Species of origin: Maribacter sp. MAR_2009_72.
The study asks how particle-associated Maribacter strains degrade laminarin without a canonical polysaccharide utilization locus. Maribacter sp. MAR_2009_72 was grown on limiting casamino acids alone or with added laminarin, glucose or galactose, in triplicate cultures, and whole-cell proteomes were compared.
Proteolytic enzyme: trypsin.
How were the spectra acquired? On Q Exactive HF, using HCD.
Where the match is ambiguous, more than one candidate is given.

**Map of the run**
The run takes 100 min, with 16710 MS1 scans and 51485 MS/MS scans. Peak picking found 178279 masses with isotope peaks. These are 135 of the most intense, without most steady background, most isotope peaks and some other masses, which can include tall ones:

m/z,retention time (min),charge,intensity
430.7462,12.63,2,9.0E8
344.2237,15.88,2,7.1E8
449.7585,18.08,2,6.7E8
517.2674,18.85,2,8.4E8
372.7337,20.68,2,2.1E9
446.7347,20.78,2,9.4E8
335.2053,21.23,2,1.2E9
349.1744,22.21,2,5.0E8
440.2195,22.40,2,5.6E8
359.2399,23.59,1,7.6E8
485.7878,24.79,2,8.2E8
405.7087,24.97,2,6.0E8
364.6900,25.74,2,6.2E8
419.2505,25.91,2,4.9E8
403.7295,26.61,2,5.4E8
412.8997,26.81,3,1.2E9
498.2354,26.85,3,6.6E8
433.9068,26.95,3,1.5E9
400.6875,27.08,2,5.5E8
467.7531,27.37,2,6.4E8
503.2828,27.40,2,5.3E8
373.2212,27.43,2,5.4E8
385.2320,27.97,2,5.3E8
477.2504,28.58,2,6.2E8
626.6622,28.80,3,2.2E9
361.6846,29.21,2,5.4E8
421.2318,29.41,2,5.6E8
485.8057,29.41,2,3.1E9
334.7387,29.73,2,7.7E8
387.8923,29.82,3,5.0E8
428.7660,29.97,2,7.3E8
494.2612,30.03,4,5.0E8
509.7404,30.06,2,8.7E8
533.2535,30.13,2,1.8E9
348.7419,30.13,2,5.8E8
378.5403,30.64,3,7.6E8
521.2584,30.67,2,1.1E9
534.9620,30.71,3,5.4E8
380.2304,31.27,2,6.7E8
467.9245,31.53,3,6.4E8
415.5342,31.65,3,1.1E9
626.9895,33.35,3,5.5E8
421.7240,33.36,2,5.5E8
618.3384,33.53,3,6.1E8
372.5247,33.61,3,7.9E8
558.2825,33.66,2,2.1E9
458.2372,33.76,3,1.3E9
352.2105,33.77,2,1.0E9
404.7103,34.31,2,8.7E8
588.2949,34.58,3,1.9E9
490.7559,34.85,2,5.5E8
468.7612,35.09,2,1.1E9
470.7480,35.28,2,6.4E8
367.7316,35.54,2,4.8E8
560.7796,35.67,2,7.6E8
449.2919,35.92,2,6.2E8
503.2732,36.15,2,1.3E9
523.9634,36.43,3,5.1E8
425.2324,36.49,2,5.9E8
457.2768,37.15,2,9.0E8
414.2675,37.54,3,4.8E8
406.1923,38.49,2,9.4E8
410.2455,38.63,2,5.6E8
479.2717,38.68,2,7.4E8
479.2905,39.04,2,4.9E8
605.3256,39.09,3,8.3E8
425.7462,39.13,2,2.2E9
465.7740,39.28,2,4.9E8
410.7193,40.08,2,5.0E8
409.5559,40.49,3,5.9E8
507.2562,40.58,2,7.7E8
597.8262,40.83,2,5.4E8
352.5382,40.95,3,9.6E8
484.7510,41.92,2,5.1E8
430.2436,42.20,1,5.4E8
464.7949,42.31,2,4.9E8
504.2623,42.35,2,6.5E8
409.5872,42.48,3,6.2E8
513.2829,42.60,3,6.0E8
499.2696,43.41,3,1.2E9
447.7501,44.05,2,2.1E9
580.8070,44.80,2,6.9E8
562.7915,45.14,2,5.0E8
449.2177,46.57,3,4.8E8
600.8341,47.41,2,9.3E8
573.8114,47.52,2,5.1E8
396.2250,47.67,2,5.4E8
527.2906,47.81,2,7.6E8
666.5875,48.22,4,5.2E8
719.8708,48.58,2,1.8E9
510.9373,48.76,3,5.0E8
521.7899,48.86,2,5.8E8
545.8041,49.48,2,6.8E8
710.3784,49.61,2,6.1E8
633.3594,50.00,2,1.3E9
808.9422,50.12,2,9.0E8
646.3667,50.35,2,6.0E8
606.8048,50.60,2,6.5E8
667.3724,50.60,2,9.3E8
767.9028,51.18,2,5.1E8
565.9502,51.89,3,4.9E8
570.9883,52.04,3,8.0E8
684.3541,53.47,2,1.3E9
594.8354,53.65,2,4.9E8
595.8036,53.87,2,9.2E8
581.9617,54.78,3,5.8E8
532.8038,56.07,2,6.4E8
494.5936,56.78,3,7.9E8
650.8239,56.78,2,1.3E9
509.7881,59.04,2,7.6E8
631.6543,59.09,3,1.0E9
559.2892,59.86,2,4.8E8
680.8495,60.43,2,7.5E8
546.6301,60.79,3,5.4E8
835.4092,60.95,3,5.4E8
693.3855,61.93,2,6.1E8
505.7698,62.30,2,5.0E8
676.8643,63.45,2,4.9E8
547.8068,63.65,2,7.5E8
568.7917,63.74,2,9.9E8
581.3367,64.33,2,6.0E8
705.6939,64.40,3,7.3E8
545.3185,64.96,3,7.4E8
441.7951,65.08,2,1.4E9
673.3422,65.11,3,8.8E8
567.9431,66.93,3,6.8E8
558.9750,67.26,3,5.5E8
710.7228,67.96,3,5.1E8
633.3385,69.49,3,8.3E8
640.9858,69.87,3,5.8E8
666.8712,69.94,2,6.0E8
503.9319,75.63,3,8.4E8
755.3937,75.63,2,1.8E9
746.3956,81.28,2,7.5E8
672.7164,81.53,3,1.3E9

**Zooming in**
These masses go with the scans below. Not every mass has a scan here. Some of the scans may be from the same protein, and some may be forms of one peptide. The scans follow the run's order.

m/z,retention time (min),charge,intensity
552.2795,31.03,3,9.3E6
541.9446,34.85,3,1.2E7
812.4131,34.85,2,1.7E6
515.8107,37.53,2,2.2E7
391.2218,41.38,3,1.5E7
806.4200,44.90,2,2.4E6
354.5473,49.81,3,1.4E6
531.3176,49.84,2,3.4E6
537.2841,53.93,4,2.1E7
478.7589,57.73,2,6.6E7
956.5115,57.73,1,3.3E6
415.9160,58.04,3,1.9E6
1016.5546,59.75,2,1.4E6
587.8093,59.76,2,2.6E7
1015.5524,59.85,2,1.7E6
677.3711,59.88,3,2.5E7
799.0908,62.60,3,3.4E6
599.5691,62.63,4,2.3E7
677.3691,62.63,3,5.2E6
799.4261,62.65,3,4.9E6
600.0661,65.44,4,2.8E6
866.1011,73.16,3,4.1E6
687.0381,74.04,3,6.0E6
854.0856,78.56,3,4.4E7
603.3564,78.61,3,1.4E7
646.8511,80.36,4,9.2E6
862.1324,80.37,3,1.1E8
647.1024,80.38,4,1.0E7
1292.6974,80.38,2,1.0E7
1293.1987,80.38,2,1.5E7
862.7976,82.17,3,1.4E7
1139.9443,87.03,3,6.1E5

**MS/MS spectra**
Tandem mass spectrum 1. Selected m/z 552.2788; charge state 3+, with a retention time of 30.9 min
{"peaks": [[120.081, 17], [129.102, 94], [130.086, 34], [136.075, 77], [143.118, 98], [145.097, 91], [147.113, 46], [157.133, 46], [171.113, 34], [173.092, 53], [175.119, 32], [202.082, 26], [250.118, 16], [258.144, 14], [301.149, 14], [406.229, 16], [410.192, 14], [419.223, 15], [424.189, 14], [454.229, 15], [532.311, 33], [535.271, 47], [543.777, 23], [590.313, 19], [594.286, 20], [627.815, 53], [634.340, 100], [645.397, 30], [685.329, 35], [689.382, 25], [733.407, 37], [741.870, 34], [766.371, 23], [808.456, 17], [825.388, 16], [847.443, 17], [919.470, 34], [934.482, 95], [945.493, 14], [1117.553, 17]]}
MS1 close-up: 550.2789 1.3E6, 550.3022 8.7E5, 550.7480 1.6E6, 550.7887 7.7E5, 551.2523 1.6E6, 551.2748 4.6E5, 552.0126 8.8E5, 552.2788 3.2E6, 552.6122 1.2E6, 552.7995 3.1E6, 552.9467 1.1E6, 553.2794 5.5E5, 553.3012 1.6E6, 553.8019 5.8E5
Matched peaks:
147.113,y1 +K
419.223,y4 +NGT
532.311,y5 +L
645.397,y6 +I
808.456,y7 +Y
1117.553,y10 +GDH
627.815,y11^2 +H
685.329,y12^2 +D
741.870,y13^2 +I
173.092,b2 +TA
424.189,b8^2
129.102,y1-H2O
130.086,y1-NH3
258.144,y5-NH3^2
145.097,a2
136.075,imm(Y)
Peptide: TAIDHGDHYILNGTK
Est. probability: 99%

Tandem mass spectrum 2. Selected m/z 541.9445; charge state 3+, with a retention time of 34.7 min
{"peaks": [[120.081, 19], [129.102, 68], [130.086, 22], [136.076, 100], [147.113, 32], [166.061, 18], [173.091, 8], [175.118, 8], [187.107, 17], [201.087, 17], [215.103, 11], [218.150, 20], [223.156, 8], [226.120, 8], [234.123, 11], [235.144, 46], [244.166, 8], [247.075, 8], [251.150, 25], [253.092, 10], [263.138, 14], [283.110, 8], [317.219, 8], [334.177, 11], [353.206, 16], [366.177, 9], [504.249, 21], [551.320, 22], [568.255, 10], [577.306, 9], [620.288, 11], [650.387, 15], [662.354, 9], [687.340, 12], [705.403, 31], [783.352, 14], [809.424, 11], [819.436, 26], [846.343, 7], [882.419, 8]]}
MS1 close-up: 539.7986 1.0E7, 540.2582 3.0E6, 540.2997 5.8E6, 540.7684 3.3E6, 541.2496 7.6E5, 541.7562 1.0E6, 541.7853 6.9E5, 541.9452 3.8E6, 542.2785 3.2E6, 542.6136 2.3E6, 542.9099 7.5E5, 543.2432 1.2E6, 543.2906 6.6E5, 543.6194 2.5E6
Matched peaks:
147.113,y1 +K
218.150,y2 +A
317.219,y3 +V
551.320,y5 +YA
650.387,y6 +V
687.340,y12^2
504.249,y13^3 +H
251.150,b2 +IH
366.177,b3 +D
568.255,b5 +MA
846.343,b7 +YD
129.102,y1-H2O
130.086,y1-NH3
223.156,a2
334.177,VYA internal
136.076,imm(Y)
Peptide: IHDMAYDKVYAVAK
Est. probability: 99%

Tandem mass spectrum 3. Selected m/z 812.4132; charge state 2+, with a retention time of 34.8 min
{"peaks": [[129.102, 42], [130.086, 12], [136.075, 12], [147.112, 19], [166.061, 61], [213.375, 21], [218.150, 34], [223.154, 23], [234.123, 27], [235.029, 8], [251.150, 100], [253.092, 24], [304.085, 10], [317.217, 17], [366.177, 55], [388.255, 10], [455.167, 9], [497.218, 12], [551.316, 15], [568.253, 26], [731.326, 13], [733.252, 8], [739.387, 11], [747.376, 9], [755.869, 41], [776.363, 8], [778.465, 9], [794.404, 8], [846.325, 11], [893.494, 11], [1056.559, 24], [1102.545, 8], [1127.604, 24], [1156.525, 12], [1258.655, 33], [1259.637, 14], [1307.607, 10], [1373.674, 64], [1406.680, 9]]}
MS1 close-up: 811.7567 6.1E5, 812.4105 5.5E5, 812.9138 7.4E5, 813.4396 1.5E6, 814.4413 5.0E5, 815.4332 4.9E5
Same neutral mass as scan 2, in a different charge state and at about the same time. Shared peaks include scan 2's b2, b3, b5, y1, y2, y3 and y5.
Matched peaks:
147.112,y1 +K
218.150,y2 +A
317.217,y3 +V
388.255,y4 +A
551.316,y5 +Y
1056.559,y9
1127.604,y10 +A
1258.655,y11 +M
1373.674,y12 +D
755.869,y13^2 +H
251.150,b2 +IH
366.177,b3 +D
497.218,b4 +M
568.253,b5 +A
731.326,b6 +Y
1307.607,b11
1406.680,b12 +V
129.102,y1-H2O
130.086,y1-NH3
223.154,a2
253.092,HD internal
455.167,HDMA internal
136.075,imm(Y)
Peptide: IHDMAYDKVYAVAK
Est. probability: 99%

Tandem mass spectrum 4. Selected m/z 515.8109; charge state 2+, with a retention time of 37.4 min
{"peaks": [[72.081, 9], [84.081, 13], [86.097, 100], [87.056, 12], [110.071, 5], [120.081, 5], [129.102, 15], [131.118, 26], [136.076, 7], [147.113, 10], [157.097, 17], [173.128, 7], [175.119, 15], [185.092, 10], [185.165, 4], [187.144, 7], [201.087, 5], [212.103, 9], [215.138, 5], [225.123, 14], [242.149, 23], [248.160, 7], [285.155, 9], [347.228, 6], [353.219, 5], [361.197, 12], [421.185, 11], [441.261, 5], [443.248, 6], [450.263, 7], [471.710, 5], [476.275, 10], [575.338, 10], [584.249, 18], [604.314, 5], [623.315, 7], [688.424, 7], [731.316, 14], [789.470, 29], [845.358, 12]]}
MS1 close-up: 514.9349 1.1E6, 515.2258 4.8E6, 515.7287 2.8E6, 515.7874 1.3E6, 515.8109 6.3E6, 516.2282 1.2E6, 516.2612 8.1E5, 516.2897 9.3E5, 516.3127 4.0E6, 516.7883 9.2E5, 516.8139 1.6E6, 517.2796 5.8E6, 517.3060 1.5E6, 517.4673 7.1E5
Matched peaks:
147.113,y1 +K
248.160,y2 +T
347.228,y3 +V
476.275,y4 +E
575.338,y5 +V
688.424,y6 +L
789.470,y7 +T
242.149,b2 +LQ
129.102,y1-H2O
450.263,y8-H2O^2
225.123,b2-NH3
187.144,TL-CO internal
215.138,TL internal
443.248,TLVE internal
72.081,imm(V)
84.081,imm(K-NH3)
86.097,imm(L/I)
Peptide: LQTLVEVTK
Est. probability: 99%

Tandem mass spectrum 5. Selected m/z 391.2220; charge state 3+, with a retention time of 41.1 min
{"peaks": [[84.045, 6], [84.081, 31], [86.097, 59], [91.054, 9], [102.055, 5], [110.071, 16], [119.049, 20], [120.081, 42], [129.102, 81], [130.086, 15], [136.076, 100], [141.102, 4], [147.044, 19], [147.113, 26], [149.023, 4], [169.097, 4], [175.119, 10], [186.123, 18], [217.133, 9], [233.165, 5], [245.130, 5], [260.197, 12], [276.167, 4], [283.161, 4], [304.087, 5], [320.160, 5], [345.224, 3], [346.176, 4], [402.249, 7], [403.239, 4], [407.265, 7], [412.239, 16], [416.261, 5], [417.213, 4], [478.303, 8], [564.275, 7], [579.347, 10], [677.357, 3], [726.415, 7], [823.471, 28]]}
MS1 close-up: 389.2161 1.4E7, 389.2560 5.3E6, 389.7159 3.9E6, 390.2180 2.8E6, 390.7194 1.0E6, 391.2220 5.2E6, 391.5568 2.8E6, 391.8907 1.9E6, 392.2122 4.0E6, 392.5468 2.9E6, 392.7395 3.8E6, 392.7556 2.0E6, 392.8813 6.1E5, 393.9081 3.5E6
Matched peaks:
147.113,y1 +K
260.197,y2 +I
407.265,y3 +F
478.303,y4 +A
579.347,y5 +T
726.415,y6 +F
823.471,y7 +P
412.239,y7^2
129.102,y1-H2O
130.086,y1-NH3
186.123,GK internal
217.133,PF-CO internal
245.130,PF internal
320.160,FTA internal
346.176,PFT internal
417.213,PFTA internal
84.081,imm(K-NH3)
86.097,imm(L/I)
120.081,imm(F)
136.076,imm(Y)
Peptide: YGKPFTAFIK
Est. probability: 99%

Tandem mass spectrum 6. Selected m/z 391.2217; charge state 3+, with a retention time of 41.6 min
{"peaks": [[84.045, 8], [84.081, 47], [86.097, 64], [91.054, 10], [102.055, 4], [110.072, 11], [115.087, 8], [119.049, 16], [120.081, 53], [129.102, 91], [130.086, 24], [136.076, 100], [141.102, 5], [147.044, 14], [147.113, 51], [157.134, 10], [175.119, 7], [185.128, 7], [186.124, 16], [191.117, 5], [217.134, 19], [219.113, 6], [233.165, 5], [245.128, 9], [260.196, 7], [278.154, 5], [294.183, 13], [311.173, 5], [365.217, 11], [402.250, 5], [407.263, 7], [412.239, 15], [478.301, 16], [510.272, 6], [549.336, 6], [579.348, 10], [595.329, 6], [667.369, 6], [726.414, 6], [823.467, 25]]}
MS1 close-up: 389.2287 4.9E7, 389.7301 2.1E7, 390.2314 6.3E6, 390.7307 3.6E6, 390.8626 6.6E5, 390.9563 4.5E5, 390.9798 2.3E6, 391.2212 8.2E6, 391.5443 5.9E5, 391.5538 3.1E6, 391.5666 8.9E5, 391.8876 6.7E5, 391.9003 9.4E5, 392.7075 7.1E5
Same precursor as scan 5. The peaks in common include that scan's y1, y2, y3, y4, y5, y6, y7 and y7^2.
Matched peaks:
147.113,y1 +K
260.196,y2 +I
407.263,y3 +F
478.301,y4 +A
579.348,y5 +T
726.414,y6 +F
823.467,y7 +P
412.239,y7^2
129.102,y1-H2O
130.086,y1-NH3
186.124,GK internal
191.117,AF-CO internal
217.134,PF-CO internal
219.113,AF internal
245.128,PF internal
84.081,imm(K-NH3)
86.097,imm(L/I)
120.081,imm(F)
136.076,imm(Y)
Peptide: YGKPFTAFIK
Est. probability: 99%

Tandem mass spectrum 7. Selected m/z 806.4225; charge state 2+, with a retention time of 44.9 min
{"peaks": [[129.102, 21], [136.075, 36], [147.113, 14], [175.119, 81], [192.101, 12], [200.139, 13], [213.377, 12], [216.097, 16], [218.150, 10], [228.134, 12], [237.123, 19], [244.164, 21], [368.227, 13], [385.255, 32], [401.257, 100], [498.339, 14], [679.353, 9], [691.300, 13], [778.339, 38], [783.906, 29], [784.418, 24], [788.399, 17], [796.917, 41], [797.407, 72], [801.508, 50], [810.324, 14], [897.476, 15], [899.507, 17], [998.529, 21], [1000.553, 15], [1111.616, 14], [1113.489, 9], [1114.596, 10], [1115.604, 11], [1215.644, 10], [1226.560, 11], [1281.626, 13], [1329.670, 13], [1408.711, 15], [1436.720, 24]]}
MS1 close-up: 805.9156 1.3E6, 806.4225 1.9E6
Matched peaks:
147.113,y1 +K
218.150,y2 +A
897.476,y9
998.529,y10 +T
1111.616,y11 +L
1281.626,b13
129.102,y1-H2O
200.139,y2-H2O
Peptide: AALNMLTHTAAGELAK
Est. probability: 90%
From: Short chain dehydrogenase (SAMN05192540_3100, A0A1H4SA56, Maribacter dokdonensis)
Probably mixed in: YTNTNTDFRLPIR [z=2] - y1 175.119, y3 385.255, y4 498.339, y6 801.508, b7 810.324, b9 1113.489, b12 1436.720

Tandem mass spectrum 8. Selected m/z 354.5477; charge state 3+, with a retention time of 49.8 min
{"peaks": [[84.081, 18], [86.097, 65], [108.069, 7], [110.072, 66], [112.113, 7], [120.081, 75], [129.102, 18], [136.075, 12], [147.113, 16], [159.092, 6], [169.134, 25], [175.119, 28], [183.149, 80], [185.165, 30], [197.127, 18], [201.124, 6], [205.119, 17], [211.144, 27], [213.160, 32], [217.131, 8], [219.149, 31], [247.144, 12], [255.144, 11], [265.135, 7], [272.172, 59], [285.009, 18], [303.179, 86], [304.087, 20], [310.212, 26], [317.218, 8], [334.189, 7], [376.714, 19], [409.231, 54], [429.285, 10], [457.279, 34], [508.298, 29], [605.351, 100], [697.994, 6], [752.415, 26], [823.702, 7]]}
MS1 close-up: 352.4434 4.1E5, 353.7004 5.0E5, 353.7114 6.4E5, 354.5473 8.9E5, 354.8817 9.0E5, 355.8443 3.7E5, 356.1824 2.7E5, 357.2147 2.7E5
Matched peaks:
175.119,y1 +R
272.172,y2 +P
409.231,y3 +H
205.119,y3^2
508.298,y4 +V
605.351,y5 +P
303.179,y5^2
752.415,y6 +F
376.714,y6^2
211.144,b2 +PL
310.212,b3 +V
457.279,b4 +F
255.144,y2-NH3
183.149,a2
429.285,a4
169.134,PV-CO internal
185.165,LV-CO internal
197.127,PV internal
213.160,LV internal
219.149,VF-CO internal
247.144,VF internal
334.189,PVH internal
86.097,imm(L/I)
110.072,imm(H)
120.081,imm(F)
Peptide: PLVFPVHPR
Est. probability: 99%

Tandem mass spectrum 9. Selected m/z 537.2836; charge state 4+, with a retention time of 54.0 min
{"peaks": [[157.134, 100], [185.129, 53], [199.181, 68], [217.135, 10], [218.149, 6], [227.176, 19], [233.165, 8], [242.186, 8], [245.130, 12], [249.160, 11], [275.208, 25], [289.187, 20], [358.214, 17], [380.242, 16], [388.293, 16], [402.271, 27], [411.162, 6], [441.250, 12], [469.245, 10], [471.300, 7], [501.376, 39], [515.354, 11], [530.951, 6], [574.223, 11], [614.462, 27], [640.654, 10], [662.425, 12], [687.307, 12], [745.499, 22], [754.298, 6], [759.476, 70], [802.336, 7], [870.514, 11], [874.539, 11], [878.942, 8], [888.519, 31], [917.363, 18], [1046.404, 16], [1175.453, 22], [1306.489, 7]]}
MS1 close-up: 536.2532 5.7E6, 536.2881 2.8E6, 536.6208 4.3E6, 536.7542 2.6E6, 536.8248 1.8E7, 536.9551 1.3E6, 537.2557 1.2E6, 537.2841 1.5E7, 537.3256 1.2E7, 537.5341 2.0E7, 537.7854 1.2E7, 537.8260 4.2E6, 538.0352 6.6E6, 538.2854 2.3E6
Matched peaks:
275.208,y2 +KK
388.293,y3 +I
501.376,y4 +L
614.462,y5 +I
745.499,y6 +M
874.539,y7 +E
878.942,y15^2
640.654,y16^3 +Y
227.176,b2 +II
199.181,a2
358.214,MIL internal
411.162,SDHA internal
471.300,MILI internal
Peptide: IIYSDHAIDDEEMILIKK
Est. probability: 90%
Probably mixed in: AIEPFIIAAK [z=2] - b2 185.129, y2 218.149, y3 289.187, y4 402.271, y5 515.354, y6 662.425, y7 759.476, y8 888.519

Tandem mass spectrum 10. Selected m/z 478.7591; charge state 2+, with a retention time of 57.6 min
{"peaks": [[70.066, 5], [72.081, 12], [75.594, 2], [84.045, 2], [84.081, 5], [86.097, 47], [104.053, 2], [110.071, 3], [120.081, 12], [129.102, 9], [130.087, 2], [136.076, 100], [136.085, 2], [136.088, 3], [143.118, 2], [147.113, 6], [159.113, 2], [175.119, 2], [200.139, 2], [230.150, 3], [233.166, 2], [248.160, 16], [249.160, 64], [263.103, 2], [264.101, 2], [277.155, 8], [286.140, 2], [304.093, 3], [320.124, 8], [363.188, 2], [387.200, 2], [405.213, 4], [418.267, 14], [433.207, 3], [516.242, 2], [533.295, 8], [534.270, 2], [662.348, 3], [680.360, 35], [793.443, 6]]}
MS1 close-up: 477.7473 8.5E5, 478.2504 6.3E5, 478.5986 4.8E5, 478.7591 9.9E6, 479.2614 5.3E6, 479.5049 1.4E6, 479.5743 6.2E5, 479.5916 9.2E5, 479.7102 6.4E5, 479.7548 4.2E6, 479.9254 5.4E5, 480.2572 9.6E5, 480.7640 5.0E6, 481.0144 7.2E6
Matched peaks:
147.113,y1 +K
248.160,y2 +T
418.267,y4 +GL
533.295,y5 +D
680.360,y6 +F
793.443,y7 +L
277.155,b2 +YL
129.102,y1-H2O
130.087,y1-NH3
230.150,y2-H2O
662.348,y6-H2O
249.160,a2
263.103,FD internal
286.140,DGL internal
320.124,FDG internal
433.207,LFDG internal
84.081,imm(K-NH3)
86.097,imm(L/I)
120.081,imm(F)
136.076,imm(Y)
Peptide: YLFDGLTK
Est. probability: 99%
From: Fructokinase (SAMN05192540_0949, A0A1H4KI38, Maribacter dokdonensis)

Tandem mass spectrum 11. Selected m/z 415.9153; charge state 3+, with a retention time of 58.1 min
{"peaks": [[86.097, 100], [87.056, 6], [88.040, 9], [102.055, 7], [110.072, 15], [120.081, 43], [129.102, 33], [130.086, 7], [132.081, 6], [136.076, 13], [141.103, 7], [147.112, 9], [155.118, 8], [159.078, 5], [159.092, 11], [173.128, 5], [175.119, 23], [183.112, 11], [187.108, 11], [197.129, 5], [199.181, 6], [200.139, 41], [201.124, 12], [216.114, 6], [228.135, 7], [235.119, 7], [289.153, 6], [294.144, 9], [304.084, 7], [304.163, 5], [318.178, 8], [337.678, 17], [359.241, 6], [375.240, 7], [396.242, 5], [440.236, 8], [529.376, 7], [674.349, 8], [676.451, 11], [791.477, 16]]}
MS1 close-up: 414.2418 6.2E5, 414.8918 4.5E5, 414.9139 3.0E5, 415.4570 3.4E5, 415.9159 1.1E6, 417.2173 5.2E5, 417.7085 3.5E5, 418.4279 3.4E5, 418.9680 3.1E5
Matched peaks:
175.119,y1 +R
676.451,y5
791.477,y6 +D
396.242,y6^2
228.135,b2 +NI
87.056,a1
200.139,a2
86.097,imm(L/I)
88.040,imm(D)
120.081,imm(F)
Peptide: NINIDFLIKR
Est. probability: 99%

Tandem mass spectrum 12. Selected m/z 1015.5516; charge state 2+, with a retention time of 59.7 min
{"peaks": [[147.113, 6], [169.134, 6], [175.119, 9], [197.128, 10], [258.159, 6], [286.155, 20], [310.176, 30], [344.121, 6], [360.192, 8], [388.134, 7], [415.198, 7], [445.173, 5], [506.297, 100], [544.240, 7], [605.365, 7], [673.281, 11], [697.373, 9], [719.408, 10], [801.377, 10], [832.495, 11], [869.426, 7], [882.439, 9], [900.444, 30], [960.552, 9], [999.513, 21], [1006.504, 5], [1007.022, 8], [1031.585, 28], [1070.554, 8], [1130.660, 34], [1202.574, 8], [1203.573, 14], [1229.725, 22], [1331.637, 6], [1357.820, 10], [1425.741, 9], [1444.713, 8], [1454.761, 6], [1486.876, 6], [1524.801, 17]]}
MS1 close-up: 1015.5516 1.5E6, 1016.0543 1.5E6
Matched peaks:
147.113,y1 +K
310.176,y2 +Y
506.297,y4 +PV
605.365,y5 +V
719.408,y6 +N
832.495,y7 +L
960.552,y8 +Q
1031.585,y9 +A
1130.660,y10 +V
1229.725,y11 +V
1357.820,y12 +K
1486.876,y13 +E
286.155,b2 +VW
415.198,b3 +E
544.240,b4 +E
673.281,b5 +E
801.377,b6 +K
900.444,b7 +V
999.513,b8 +V
1070.554,b9 +A
1425.741,b12 +QLN
1524.801,b13 +V
882.439,b7-H2O
258.159,a2
169.134,VP-CO internal
197.128,VP internal
360.192,PVY internal
388.134,EEE internal
445.173,WEE internal
Peptide: VWEEEKVVAQLNVPVYK
Est. probability: 99%

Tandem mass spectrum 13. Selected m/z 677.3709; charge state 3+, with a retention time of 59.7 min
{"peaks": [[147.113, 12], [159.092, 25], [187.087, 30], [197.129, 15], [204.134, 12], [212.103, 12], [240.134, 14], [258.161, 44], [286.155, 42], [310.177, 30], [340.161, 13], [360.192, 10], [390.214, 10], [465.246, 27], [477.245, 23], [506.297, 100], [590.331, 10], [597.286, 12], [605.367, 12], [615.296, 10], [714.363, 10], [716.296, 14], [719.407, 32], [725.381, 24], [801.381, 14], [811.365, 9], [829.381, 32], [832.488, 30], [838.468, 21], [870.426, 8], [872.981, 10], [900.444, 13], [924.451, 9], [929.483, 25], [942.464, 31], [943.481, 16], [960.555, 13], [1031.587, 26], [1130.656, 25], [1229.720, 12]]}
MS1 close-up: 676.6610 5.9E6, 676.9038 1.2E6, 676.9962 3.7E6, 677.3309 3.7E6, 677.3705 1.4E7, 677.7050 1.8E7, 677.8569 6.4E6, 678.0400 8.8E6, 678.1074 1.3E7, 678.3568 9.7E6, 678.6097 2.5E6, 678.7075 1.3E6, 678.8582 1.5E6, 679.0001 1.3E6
The same neutral mass as scan 12, at another charge and at about the same time. Shared peaks include that scan's y4, y5, y6, y7, y8, y9, y10 and y11.
Matched peaks:
147.113,y1 +K
310.177,y2 +Y
506.297,y4 +PV
605.367,y5 +V
719.407,y6 +N
832.488,y7 +L
960.555,y8 +Q
1031.587,y9 +A
1130.656,y10 +V
1229.720,y11 +V
872.981,y15^2
286.155,b2 +VW
801.381,b6
900.444,b7 +V
258.161,a2
197.129,VP internal
360.192,PVY internal
159.092,imm(W)
Peptide: VWEEEKVVAQLNVPVYK
Est. probability: 99%

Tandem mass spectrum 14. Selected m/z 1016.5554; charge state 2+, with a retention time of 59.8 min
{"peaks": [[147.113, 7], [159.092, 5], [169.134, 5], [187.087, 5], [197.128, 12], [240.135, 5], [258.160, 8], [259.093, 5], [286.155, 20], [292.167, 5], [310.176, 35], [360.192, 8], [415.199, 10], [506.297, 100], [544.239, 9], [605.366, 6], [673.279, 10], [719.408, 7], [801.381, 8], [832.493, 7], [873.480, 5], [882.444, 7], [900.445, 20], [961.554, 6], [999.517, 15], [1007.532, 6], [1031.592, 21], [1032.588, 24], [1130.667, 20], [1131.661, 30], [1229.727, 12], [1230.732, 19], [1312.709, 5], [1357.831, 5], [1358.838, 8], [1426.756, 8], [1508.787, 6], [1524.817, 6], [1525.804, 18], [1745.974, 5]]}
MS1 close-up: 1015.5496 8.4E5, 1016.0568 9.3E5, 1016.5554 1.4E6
Matched peaks:
147.113,y1 +K
310.176,y2 +Y
506.297,y4 +PV
605.366,y5 +V
719.408,y6 +N
832.493,y7 +L
1031.592,y9 +AQ
1130.667,y10 +V
1229.727,y11 +V
1357.831,y12 +K
286.155,b2 +VW
415.199,b3 +E
544.239,b4 +E
673.279,b5 +E
801.381,b6 +K
900.445,b7 +V
999.517,b8 +V
1524.817,b13
292.167,y2-H2O
882.444,b7-H2O
258.160,a2
169.134,VP-CO internal
197.128,VP internal
259.093,EE internal
360.192,PVY internal
159.092,imm(W)
1032.588,y9+i
1131.661,y10+i
1230.732,y11+i
1358.838,y12+i
Peptide: VWEEEKVVAQLNVPVYK isolated at M+2
Est. probability: 99%

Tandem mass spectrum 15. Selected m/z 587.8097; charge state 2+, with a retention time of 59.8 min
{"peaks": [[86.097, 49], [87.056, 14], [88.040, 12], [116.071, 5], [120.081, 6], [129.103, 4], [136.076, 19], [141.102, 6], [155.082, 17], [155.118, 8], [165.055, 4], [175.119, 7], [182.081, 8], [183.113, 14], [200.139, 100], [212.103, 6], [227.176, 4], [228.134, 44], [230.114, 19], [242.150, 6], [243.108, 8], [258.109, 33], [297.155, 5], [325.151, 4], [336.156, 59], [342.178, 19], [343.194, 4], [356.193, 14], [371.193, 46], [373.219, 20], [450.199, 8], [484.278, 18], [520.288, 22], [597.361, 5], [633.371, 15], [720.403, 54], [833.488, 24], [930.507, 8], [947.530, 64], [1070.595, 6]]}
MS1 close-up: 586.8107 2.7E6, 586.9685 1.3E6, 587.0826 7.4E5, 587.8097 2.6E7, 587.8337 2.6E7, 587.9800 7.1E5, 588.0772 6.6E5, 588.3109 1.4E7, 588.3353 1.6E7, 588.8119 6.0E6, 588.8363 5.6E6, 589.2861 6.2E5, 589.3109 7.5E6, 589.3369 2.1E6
Matched peaks: none made
Peptide: no confident match
A peptide near this m/z would explain some peaks: NINLSLFPTR [z=2] - y1 175.119, b2 228.134, b3 342.178, y3 373.219, y4 520.288, y5 633.371, y6 720.403, y7 833.488, y8 947.530

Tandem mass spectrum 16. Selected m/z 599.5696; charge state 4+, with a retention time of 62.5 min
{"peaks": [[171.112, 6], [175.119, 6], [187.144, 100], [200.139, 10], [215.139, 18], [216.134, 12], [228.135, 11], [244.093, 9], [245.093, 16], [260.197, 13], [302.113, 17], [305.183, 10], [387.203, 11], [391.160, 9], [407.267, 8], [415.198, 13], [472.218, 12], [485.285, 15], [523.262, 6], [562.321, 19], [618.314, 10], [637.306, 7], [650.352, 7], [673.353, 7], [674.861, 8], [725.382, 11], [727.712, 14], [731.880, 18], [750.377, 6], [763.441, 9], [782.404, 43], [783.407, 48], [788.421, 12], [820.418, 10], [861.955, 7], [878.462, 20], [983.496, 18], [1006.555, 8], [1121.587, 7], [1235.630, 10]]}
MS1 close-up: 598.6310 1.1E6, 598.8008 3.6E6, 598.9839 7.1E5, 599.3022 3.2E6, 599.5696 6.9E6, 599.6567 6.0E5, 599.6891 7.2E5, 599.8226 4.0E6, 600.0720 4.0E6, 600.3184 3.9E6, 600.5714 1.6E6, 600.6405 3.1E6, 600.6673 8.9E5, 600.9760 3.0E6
Matched peaks:
260.197,y2 +LK
407.267,y3 +F
650.352,y5 +NE
763.441,y6 +L
878.462,y7 +D
1006.555,y8 +K
1121.587,y9 +D
1235.630,y10 +N
618.314,y10^2
674.861,y11^2 +L
731.880,y12^2 +N
788.421,y13^2 +L
861.955,y14^2 +F
983.496,y16^2 +DQ
727.712,y18^3 +SK
215.139,b2 +TL
673.353,b6
820.418,b7 +F
750.377,b19^3
187.144,a2
200.139,LN-CO internal
216.134,SK internal
228.135,LN internal
244.093,DQ internal
391.160,DQF internal
Peptide: TLSKDQFLNLNDKDLNEFLK
Est. probability: 99%

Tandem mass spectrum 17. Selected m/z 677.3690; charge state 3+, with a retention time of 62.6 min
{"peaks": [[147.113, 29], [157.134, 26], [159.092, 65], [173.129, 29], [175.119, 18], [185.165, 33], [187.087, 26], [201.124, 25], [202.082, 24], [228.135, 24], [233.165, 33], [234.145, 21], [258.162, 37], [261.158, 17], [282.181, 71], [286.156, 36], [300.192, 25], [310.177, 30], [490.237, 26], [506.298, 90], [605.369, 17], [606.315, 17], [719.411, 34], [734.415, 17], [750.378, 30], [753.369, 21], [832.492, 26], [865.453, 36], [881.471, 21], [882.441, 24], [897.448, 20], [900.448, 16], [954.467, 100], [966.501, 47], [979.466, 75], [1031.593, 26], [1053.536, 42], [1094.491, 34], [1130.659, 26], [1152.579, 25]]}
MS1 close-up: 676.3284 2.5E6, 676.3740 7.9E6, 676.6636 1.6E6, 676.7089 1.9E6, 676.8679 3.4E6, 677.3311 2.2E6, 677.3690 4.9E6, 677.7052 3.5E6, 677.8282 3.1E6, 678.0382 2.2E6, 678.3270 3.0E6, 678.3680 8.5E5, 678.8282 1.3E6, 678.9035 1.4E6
Same neutral mass as scan 12, at another charge, but 3 min later. The peaks in common include scan 12's y1, y2, y4, y5, y6, y7, y9 and y10.
Matched peaks:
147.113,y1 +K
310.177,y2 +Y
506.298,y4 +PV
605.369,y5 +V
719.411,y6 +N
832.492,y7 +L
1031.593,y9 +AQ
1130.659,y10 +V
286.156,b2 +VW
900.448,b7
882.441,b7-H2O
1053.536,b9-NH3
258.162,a2
159.092,imm(W)
Peptide: VWEEEKVVAQLNVPVYK
Est. probability: 99%
Probably mixed in: VSLVGFGSWSVSK [z=2] - y2 234.145, b3 300.192, y7 750.378, y8 897.448, y9 954.467

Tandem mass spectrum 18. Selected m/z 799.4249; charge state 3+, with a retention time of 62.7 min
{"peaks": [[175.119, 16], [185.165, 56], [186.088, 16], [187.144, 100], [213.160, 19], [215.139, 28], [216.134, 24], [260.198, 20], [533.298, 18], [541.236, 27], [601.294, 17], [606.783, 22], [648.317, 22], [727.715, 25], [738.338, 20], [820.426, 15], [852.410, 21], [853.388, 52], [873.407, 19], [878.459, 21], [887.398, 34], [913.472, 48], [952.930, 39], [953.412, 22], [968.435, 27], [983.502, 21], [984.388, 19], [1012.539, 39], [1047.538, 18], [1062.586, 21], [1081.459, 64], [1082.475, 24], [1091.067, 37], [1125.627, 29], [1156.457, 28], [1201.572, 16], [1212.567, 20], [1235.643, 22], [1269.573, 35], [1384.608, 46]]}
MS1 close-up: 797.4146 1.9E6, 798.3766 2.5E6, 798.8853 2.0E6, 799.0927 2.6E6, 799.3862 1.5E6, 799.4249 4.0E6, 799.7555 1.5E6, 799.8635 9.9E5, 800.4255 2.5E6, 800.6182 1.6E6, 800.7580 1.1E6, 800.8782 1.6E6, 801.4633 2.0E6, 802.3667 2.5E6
Matched peaks:
260.198,y2 +LK
878.459,y7
1235.643,y10 +NDK
983.502,y16^2
1091.067,y18^2 +SK
727.715,y18^3
215.139,b2 +TL
820.426,b7
1047.538,b9 +LN
187.144,a2
Peptide: TLSKDQFLNLNDKDLNEFLK isolated at M+1
Est. probability: 90%

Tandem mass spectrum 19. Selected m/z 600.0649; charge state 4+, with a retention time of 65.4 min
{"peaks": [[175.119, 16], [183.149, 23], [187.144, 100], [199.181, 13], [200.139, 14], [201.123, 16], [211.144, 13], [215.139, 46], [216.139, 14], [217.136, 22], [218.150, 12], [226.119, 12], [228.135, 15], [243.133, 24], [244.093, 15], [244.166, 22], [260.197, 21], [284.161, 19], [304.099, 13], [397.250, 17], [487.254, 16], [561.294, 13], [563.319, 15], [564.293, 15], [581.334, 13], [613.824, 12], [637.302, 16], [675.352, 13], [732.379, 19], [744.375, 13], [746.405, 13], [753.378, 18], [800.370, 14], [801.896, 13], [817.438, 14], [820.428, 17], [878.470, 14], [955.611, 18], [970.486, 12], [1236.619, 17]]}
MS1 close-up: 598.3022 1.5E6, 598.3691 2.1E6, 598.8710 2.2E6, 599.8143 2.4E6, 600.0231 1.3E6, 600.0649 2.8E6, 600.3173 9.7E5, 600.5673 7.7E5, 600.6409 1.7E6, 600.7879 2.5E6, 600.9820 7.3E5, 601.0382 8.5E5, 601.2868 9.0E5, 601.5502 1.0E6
Matched peaks:
260.197,y2 +LK
878.470,y7
561.294,y9^2 +DK
1236.619,y10 +N[+0.9840]
675.352,y11^2 +L
732.379,y12^2 +N
215.139,b2 +TL
820.428,b7
746.405,y6-NH3
284.161,b3-H2O
187.144,a2
Peptide: TLSKDQFLNLN[+0.9840]DKDLNEFLK isolated at M+1
Est. probability: 50%
Other candidates: something unlisted (confidence 50%)

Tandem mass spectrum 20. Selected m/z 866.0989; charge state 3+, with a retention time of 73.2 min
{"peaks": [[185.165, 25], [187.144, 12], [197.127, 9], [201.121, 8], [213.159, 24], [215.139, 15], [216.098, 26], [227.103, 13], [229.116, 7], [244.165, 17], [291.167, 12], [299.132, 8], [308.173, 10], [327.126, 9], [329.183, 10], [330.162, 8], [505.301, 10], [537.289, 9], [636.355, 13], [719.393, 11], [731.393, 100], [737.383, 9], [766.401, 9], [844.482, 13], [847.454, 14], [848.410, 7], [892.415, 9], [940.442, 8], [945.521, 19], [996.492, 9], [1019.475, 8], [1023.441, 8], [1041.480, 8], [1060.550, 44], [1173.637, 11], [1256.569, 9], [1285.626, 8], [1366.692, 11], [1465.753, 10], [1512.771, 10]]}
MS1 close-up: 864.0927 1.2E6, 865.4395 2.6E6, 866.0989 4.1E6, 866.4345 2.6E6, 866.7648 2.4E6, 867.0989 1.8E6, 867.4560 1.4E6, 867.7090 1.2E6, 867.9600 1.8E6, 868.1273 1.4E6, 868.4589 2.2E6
Matched peaks:
505.301,y5
731.393,y7 +PE
844.482,y8 +L
945.521,y9 +T
1060.550,y10 +D
1173.637,y11 +I
216.098,b2 +TN
329.183,b3 +L
892.415,b8
1023.441,b9 +M
187.144,TL-CO internal
197.127,TL-H2O internal
215.139,TL internal
227.103,PE internal
Peptide: TNLSYAQNMTLDAIDTLPETGLSK
Est. probability: 90%

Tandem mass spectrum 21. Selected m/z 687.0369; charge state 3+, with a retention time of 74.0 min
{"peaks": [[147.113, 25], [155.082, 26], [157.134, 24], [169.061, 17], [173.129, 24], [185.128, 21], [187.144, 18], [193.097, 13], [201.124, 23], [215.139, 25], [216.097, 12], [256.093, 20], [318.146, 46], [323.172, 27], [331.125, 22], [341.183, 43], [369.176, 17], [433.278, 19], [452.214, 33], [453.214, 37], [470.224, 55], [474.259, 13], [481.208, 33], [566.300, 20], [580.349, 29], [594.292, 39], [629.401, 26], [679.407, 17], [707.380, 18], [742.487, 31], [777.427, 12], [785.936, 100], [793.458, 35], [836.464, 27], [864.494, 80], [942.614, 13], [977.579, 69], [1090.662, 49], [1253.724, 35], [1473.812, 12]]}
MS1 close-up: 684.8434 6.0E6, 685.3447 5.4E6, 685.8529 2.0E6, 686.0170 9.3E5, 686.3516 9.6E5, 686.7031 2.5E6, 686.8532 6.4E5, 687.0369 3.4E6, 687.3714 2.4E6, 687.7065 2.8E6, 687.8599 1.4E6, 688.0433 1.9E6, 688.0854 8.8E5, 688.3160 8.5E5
Matched peaks:
147.113,y1 +K
433.278,y4 +GTK
580.349,y5 +F
793.458,y7 +NV
864.494,y8 +A
977.579,y9 +I
1090.662,y10 +L
1253.724,y11 +Y
1473.812,y13 +GY
785.936,y14^2 +P
836.464,y15^2 +T
777.427,y14-NH3^2
169.061,b2-H2O
256.093,b3-H2O
369.176,b4-H2O
470.224,b5-H2O
155.082,PG internal
157.134,IA-CO internal
173.129,SL-CO internal
185.128,IA internal
187.144,LT-CO internal
201.124,SL internal
215.139,LT internal
318.146,PGY internal
481.208,PGYY internal
594.292,PGYYL internal
707.380,PGYYLI internal
Peptide: EGSLTPGYYLIANVFGTKK isolated at M+1
Est. probability: 99%

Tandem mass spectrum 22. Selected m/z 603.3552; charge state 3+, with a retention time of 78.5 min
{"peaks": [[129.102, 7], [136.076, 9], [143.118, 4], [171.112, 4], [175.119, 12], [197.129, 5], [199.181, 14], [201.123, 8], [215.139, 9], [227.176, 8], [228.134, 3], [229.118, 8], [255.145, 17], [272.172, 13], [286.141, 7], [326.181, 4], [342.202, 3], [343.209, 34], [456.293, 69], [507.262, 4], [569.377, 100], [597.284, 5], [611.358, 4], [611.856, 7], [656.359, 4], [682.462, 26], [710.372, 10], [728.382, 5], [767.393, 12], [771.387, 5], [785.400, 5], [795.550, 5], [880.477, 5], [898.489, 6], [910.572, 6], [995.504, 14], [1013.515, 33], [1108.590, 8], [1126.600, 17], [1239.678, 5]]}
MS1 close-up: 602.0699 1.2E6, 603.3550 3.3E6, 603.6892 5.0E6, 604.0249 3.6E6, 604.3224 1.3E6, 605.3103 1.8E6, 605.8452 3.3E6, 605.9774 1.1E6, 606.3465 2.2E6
Matched peaks:
175.119,y1 +R
272.172,y2 +P
343.209,y3 +A
456.293,y4 +L
569.377,y5 +I
682.462,y6 +I
795.550,y7 +L
910.572,y8 +D
728.382,b6
785.400,b7 +G
898.489,b8 +I
1013.515,b9 +D
507.262,b9^2
1126.600,b10 +L
1239.678,b11 +I
255.145,y2-NH3
326.181,y3-NH3
597.284,b5-H2O
710.372,b6-H2O
767.393,b7-H2O
880.477,b8-H2O
995.504,b9-H2O
1108.590,b10-H2O
215.139,a2
143.118,LG-CO internal
171.112,LG internal
199.181,LI-CO internal
201.123,LD-CO internal
227.176,LI internal
229.118,LD internal
286.141,GID internal
342.202,IDL internal
Peptide: ELDKELGIDLIILAPR
Est. probability: 98%
From: Universal stress protein UspA (CJ263_08885, A0A223V4J6, Maribacter cobaltidurans)

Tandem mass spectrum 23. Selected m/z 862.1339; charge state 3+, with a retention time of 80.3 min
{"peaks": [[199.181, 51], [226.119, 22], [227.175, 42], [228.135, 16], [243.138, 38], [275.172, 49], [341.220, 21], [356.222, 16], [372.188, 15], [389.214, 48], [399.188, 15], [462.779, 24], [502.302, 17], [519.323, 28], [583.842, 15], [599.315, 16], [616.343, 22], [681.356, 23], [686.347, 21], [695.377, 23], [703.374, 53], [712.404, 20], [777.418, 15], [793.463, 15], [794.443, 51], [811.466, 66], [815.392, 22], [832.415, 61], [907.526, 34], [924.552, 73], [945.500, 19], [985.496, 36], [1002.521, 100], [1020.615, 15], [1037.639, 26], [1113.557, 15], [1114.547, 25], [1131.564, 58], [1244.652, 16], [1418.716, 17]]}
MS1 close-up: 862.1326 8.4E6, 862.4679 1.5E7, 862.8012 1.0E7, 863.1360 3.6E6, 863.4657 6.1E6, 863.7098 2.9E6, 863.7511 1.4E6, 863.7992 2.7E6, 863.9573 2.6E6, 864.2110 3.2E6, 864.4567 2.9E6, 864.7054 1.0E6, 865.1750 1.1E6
Matched peaks:
275.172,y2 +KQ
389.214,y3 +N
502.302,y4 +L
616.343,y5 +N
703.374,y6 +S
832.415,y7 +E
945.500,y8 +I
1002.521,y9 +G
1131.564,y10 +E
1244.652,y11 +L
1418.716,y13 +SS
227.175,b2 +IL
341.220,b3 +N
712.404,b7
811.466,b8 +V
924.552,b9 +L
1037.639,b10 +L
372.188,y3-NH3
243.138,y4-NH3^2
599.315,y5-NH3
686.347,y6-NH3
815.392,y7-NH3
985.496,y9-NH3
1113.557,y10-H2O
1114.547,y10-NH3
695.377,b7-NH3
793.463,b8-H2O
794.443,b8-NH3
907.526,b9-NH3
1020.615,b10-NH3
199.181,a2
228.135,LN internal
Peptide: ILNANSVVLLESSLEGIESNLNKQ
Est. probability: 99%

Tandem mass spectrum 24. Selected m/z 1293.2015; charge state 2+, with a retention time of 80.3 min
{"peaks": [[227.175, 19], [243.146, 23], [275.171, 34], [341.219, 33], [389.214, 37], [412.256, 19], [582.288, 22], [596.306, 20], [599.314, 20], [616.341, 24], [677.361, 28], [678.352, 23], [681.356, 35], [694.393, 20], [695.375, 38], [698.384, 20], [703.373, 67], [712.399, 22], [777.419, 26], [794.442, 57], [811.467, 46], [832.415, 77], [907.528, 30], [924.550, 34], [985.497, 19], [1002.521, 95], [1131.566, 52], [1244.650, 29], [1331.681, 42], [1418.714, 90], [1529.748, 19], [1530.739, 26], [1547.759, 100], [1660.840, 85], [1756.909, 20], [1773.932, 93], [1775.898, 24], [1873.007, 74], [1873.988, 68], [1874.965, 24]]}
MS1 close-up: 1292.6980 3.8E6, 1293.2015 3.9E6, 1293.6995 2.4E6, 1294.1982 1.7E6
Matched peaks:
275.171,y2 +KQ
389.214,y3 +N
616.341,y5 +NL
703.373,y6 +S
832.415,y7 +E
1002.521,y9 +GI
1131.566,y10 +E
1244.650,y11 +L
1331.681,y12 +S
1418.714,y13 +S
1547.759,y14 +E
1660.840,y15 +L
1773.932,y16 +L
1873.007,y17 +V
227.175,b2 +IL
341.219,b3 +N
412.256,b4 +A
712.399,b7 +NSV
811.467,b8 +V
924.550,b9 +L
599.314,y5-NH3
985.497,y9-NH3
1529.748,y14-H2O
1530.739,y14-NH3
1756.909,y16-NH3
596.306,b6-NH3
694.393,b7-H2O
695.375,b7-NH3
794.442,b8-NH3
907.528,b9-NH3
243.146,NK internal
Peptide: ILNANSVVLLESSLEGIESNLNKQ isolated at M+1
Est. probability: 99%

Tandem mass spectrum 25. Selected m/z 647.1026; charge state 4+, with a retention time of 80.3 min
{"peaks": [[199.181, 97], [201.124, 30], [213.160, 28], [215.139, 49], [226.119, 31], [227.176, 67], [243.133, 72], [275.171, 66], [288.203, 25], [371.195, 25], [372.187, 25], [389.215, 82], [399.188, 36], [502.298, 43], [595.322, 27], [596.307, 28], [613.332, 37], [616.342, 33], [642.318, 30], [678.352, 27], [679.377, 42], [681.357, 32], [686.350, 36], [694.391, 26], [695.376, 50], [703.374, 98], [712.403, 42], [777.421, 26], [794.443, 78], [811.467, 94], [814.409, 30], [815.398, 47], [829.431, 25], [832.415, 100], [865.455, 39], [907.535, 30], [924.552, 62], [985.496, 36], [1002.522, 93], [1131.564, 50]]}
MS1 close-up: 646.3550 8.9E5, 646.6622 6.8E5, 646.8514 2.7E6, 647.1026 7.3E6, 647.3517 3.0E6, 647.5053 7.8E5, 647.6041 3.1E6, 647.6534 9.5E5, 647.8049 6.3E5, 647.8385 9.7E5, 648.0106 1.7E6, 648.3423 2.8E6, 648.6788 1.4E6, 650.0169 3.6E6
Matched peaks:
275.171,y2 +KQ
389.215,y3 +N
502.298,y4 +L
616.342,y5 +N
703.374,y6 +S
832.415,y7 +E
1002.522,y9 +GI
1131.564,y10 +E
227.176,b2 +IL
613.332,b6
712.403,b7 +V
811.467,b8 +V
924.552,b9 +L
372.187,y3-NH3
686.350,y6-NH3
814.409,y7-H2O
985.496,y9-NH3
595.322,b6-H2O
596.307,b6-NH3
694.391,b7-H2O
695.376,b7-NH3
794.443,b8-NH3
199.181,a2
201.124,SL internal
213.160,VL internal
215.139,LE-CO internal
243.133,LE internal
Peptide: ILNANSVVLLESSLEGIESNLNKQ isolated at M+1
Est. probability: 99%

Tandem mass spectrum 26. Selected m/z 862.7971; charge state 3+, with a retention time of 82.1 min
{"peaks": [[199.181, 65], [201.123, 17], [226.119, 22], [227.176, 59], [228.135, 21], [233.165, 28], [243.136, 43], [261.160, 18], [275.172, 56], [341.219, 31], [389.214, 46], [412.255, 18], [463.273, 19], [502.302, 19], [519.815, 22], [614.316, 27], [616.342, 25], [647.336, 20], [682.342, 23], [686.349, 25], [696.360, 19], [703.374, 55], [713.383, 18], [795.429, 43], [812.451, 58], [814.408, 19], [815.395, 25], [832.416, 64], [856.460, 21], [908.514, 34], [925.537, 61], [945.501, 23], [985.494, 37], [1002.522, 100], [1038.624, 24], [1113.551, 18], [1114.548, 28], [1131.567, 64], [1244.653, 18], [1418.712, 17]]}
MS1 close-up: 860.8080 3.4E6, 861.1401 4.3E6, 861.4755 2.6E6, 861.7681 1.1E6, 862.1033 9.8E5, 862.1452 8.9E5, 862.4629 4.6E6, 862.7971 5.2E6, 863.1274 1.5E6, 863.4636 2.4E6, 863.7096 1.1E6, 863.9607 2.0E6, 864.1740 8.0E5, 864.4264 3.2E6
Matched peaks:
275.172,y2 +KQ
389.214,y3 +N
502.302,y4 +L
616.342,y5 +N
703.374,y6 +S
832.416,y7 +E
945.501,y8 +I
1002.522,y9 +G
1131.567,y10 +E
1244.653,y11 +L
1418.712,y13 +SS
227.176,b2 +IL
341.219,b3 +N
412.255,b4 +A
614.316,b6 +N[+0.9840]S
713.383,b7 +V
812.451,b8 +V
925.537,b9 +L
1038.624,b10 +L
686.349,y6-NH3
814.408,y7-H2O
815.395,y7-NH3
985.494,y9-NH3
1113.551,y10-H2O
1114.548,y10-NH3
696.360,b7-NH3
795.429,b8-NH3
908.514,b9-NH3
199.181,a2
856.460,prec-H2O^3
201.123,SL internal
228.135,LN internal
243.136,LE internal
Peptide: ILNAN[+0.9840]SVVLLESSLEGIESNLNKQ isolated at M+1
Est. probability: 90%

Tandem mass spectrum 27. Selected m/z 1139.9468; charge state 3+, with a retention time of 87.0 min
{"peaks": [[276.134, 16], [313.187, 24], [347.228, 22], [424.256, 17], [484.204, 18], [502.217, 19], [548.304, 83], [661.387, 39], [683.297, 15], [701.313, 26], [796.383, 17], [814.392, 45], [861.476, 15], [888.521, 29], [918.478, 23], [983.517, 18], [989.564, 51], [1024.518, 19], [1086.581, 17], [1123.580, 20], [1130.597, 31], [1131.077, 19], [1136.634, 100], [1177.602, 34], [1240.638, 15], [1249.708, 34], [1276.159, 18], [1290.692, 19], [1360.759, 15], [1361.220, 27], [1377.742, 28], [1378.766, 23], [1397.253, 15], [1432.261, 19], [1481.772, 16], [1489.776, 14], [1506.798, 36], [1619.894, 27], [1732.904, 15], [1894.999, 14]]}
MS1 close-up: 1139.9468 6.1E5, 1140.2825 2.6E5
Matched peaks:
347.228,y3 +SLK
548.304,y5 +SN
661.387,y6 +I
888.521,y8 +NL
989.564,y9 +T
1136.634,y10 +F
1249.708,y11 +L
1506.798,y13 +EQ
1619.894,y14 +L
1894.999,y16 +FQ
313.187,b3 +AQI
701.313,b7
814.392,b8 +L
1024.518,b10 +PI
1123.580,b11 +V
1360.759,y12-NH3
1489.776,y13-NH3
683.297,b7-H2O
796.383,b8-H2O
276.134,QF internal
424.256,PIVN internal
Peptide: AQISADDLPIVNGVQFQLEQLFTNLISNSLK isolated at M+2
Est. probability: 85%
Other candidates: AQISADDLPIVN[+0.9840]GVQFQLEQLFTNLISNSLK isolated at M+1 (confidence 15%)
A deamidated peptide is hard to tell from a heavier isotope of the unmodified one.

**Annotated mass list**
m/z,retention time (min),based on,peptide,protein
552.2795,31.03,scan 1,TAIDHGDHYILNGTK,-
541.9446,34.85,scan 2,IHDMAYDKVYAVAK,-
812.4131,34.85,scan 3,IHDMAYDKVYAVAK,-
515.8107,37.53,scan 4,LQTLVEVTK,-
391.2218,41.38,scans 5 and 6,YGKPFTAFIK,-
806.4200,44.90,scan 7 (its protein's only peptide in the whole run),AALNMLTHTAAGELAK,Short chain dehydrogenase (A0A1H4SA56) (rests on one peptide)
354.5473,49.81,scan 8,PLVFPVHPR,-
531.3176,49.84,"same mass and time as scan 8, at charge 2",PLVFPVHPR,-
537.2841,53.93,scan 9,IIYSDHAIDDEEMILIKK,-
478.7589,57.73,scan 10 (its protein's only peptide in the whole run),YLFDGLTK,Fructokinase (A0A1H4KI38) (rests on one peptide)
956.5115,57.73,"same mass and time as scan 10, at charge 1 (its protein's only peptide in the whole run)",YLFDGLTK,Fructokinase (A0A1H4KI38) (rests on one peptide)
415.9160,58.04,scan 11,NINIDFLIKR,-
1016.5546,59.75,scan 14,VWEEEKVVAQLNVPVYK isolated at M+2,-
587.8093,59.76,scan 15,not assigned,-
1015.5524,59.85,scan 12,VWEEEKVVAQLNVPVYK,-
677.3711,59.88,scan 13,VWEEEKVVAQLNVPVYK,-
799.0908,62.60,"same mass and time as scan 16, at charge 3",TLSKDQFLNLNDKDLNEFLK,-
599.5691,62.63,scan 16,TLSKDQFLNLNDKDLNEFLK,-
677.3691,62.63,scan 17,VWEEEKVVAQLNVPVYK,-
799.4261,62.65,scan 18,TLSKDQFLNLNDKDLNEFLK isolated at M+1,-
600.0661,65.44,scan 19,TLSKDQFLNLN[+0.9840]DKDLNEFLK isolated at M+1 (uncertain),-
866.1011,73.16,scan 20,TNLSYAQNMTLDAIDTLPETGLSK,-
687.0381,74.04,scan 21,EGSLTPGYYLIANVFGTKK isolated at M+1,-
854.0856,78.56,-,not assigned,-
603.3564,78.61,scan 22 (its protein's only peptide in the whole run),ELDKELGIDLIILAPR,Universal stress protein UspA (A0A223V4J6) (rests on one peptide)
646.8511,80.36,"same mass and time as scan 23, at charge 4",ILNANSVVLLESSLEGIESNLNKQ,-
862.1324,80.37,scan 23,ILNANSVVLLESSLEGIESNLNKQ,-
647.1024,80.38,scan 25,ILNANSVVLLESSLEGIESNLNKQ isolated at M+1,-
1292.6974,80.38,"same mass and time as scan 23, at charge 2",ILNANSVVLLESSLEGIESNLNKQ,-
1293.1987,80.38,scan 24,ILNANSVVLLESSLEGIESNLNKQ isolated at M+1,-
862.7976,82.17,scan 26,ILNAN[+0.9840]SVVLLESSLEGIESNLNKQ isolated at M+1,-
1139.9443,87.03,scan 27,AQISADDLPIVNGVQFQLEQLFTNLISNSLK isolated at M+2,-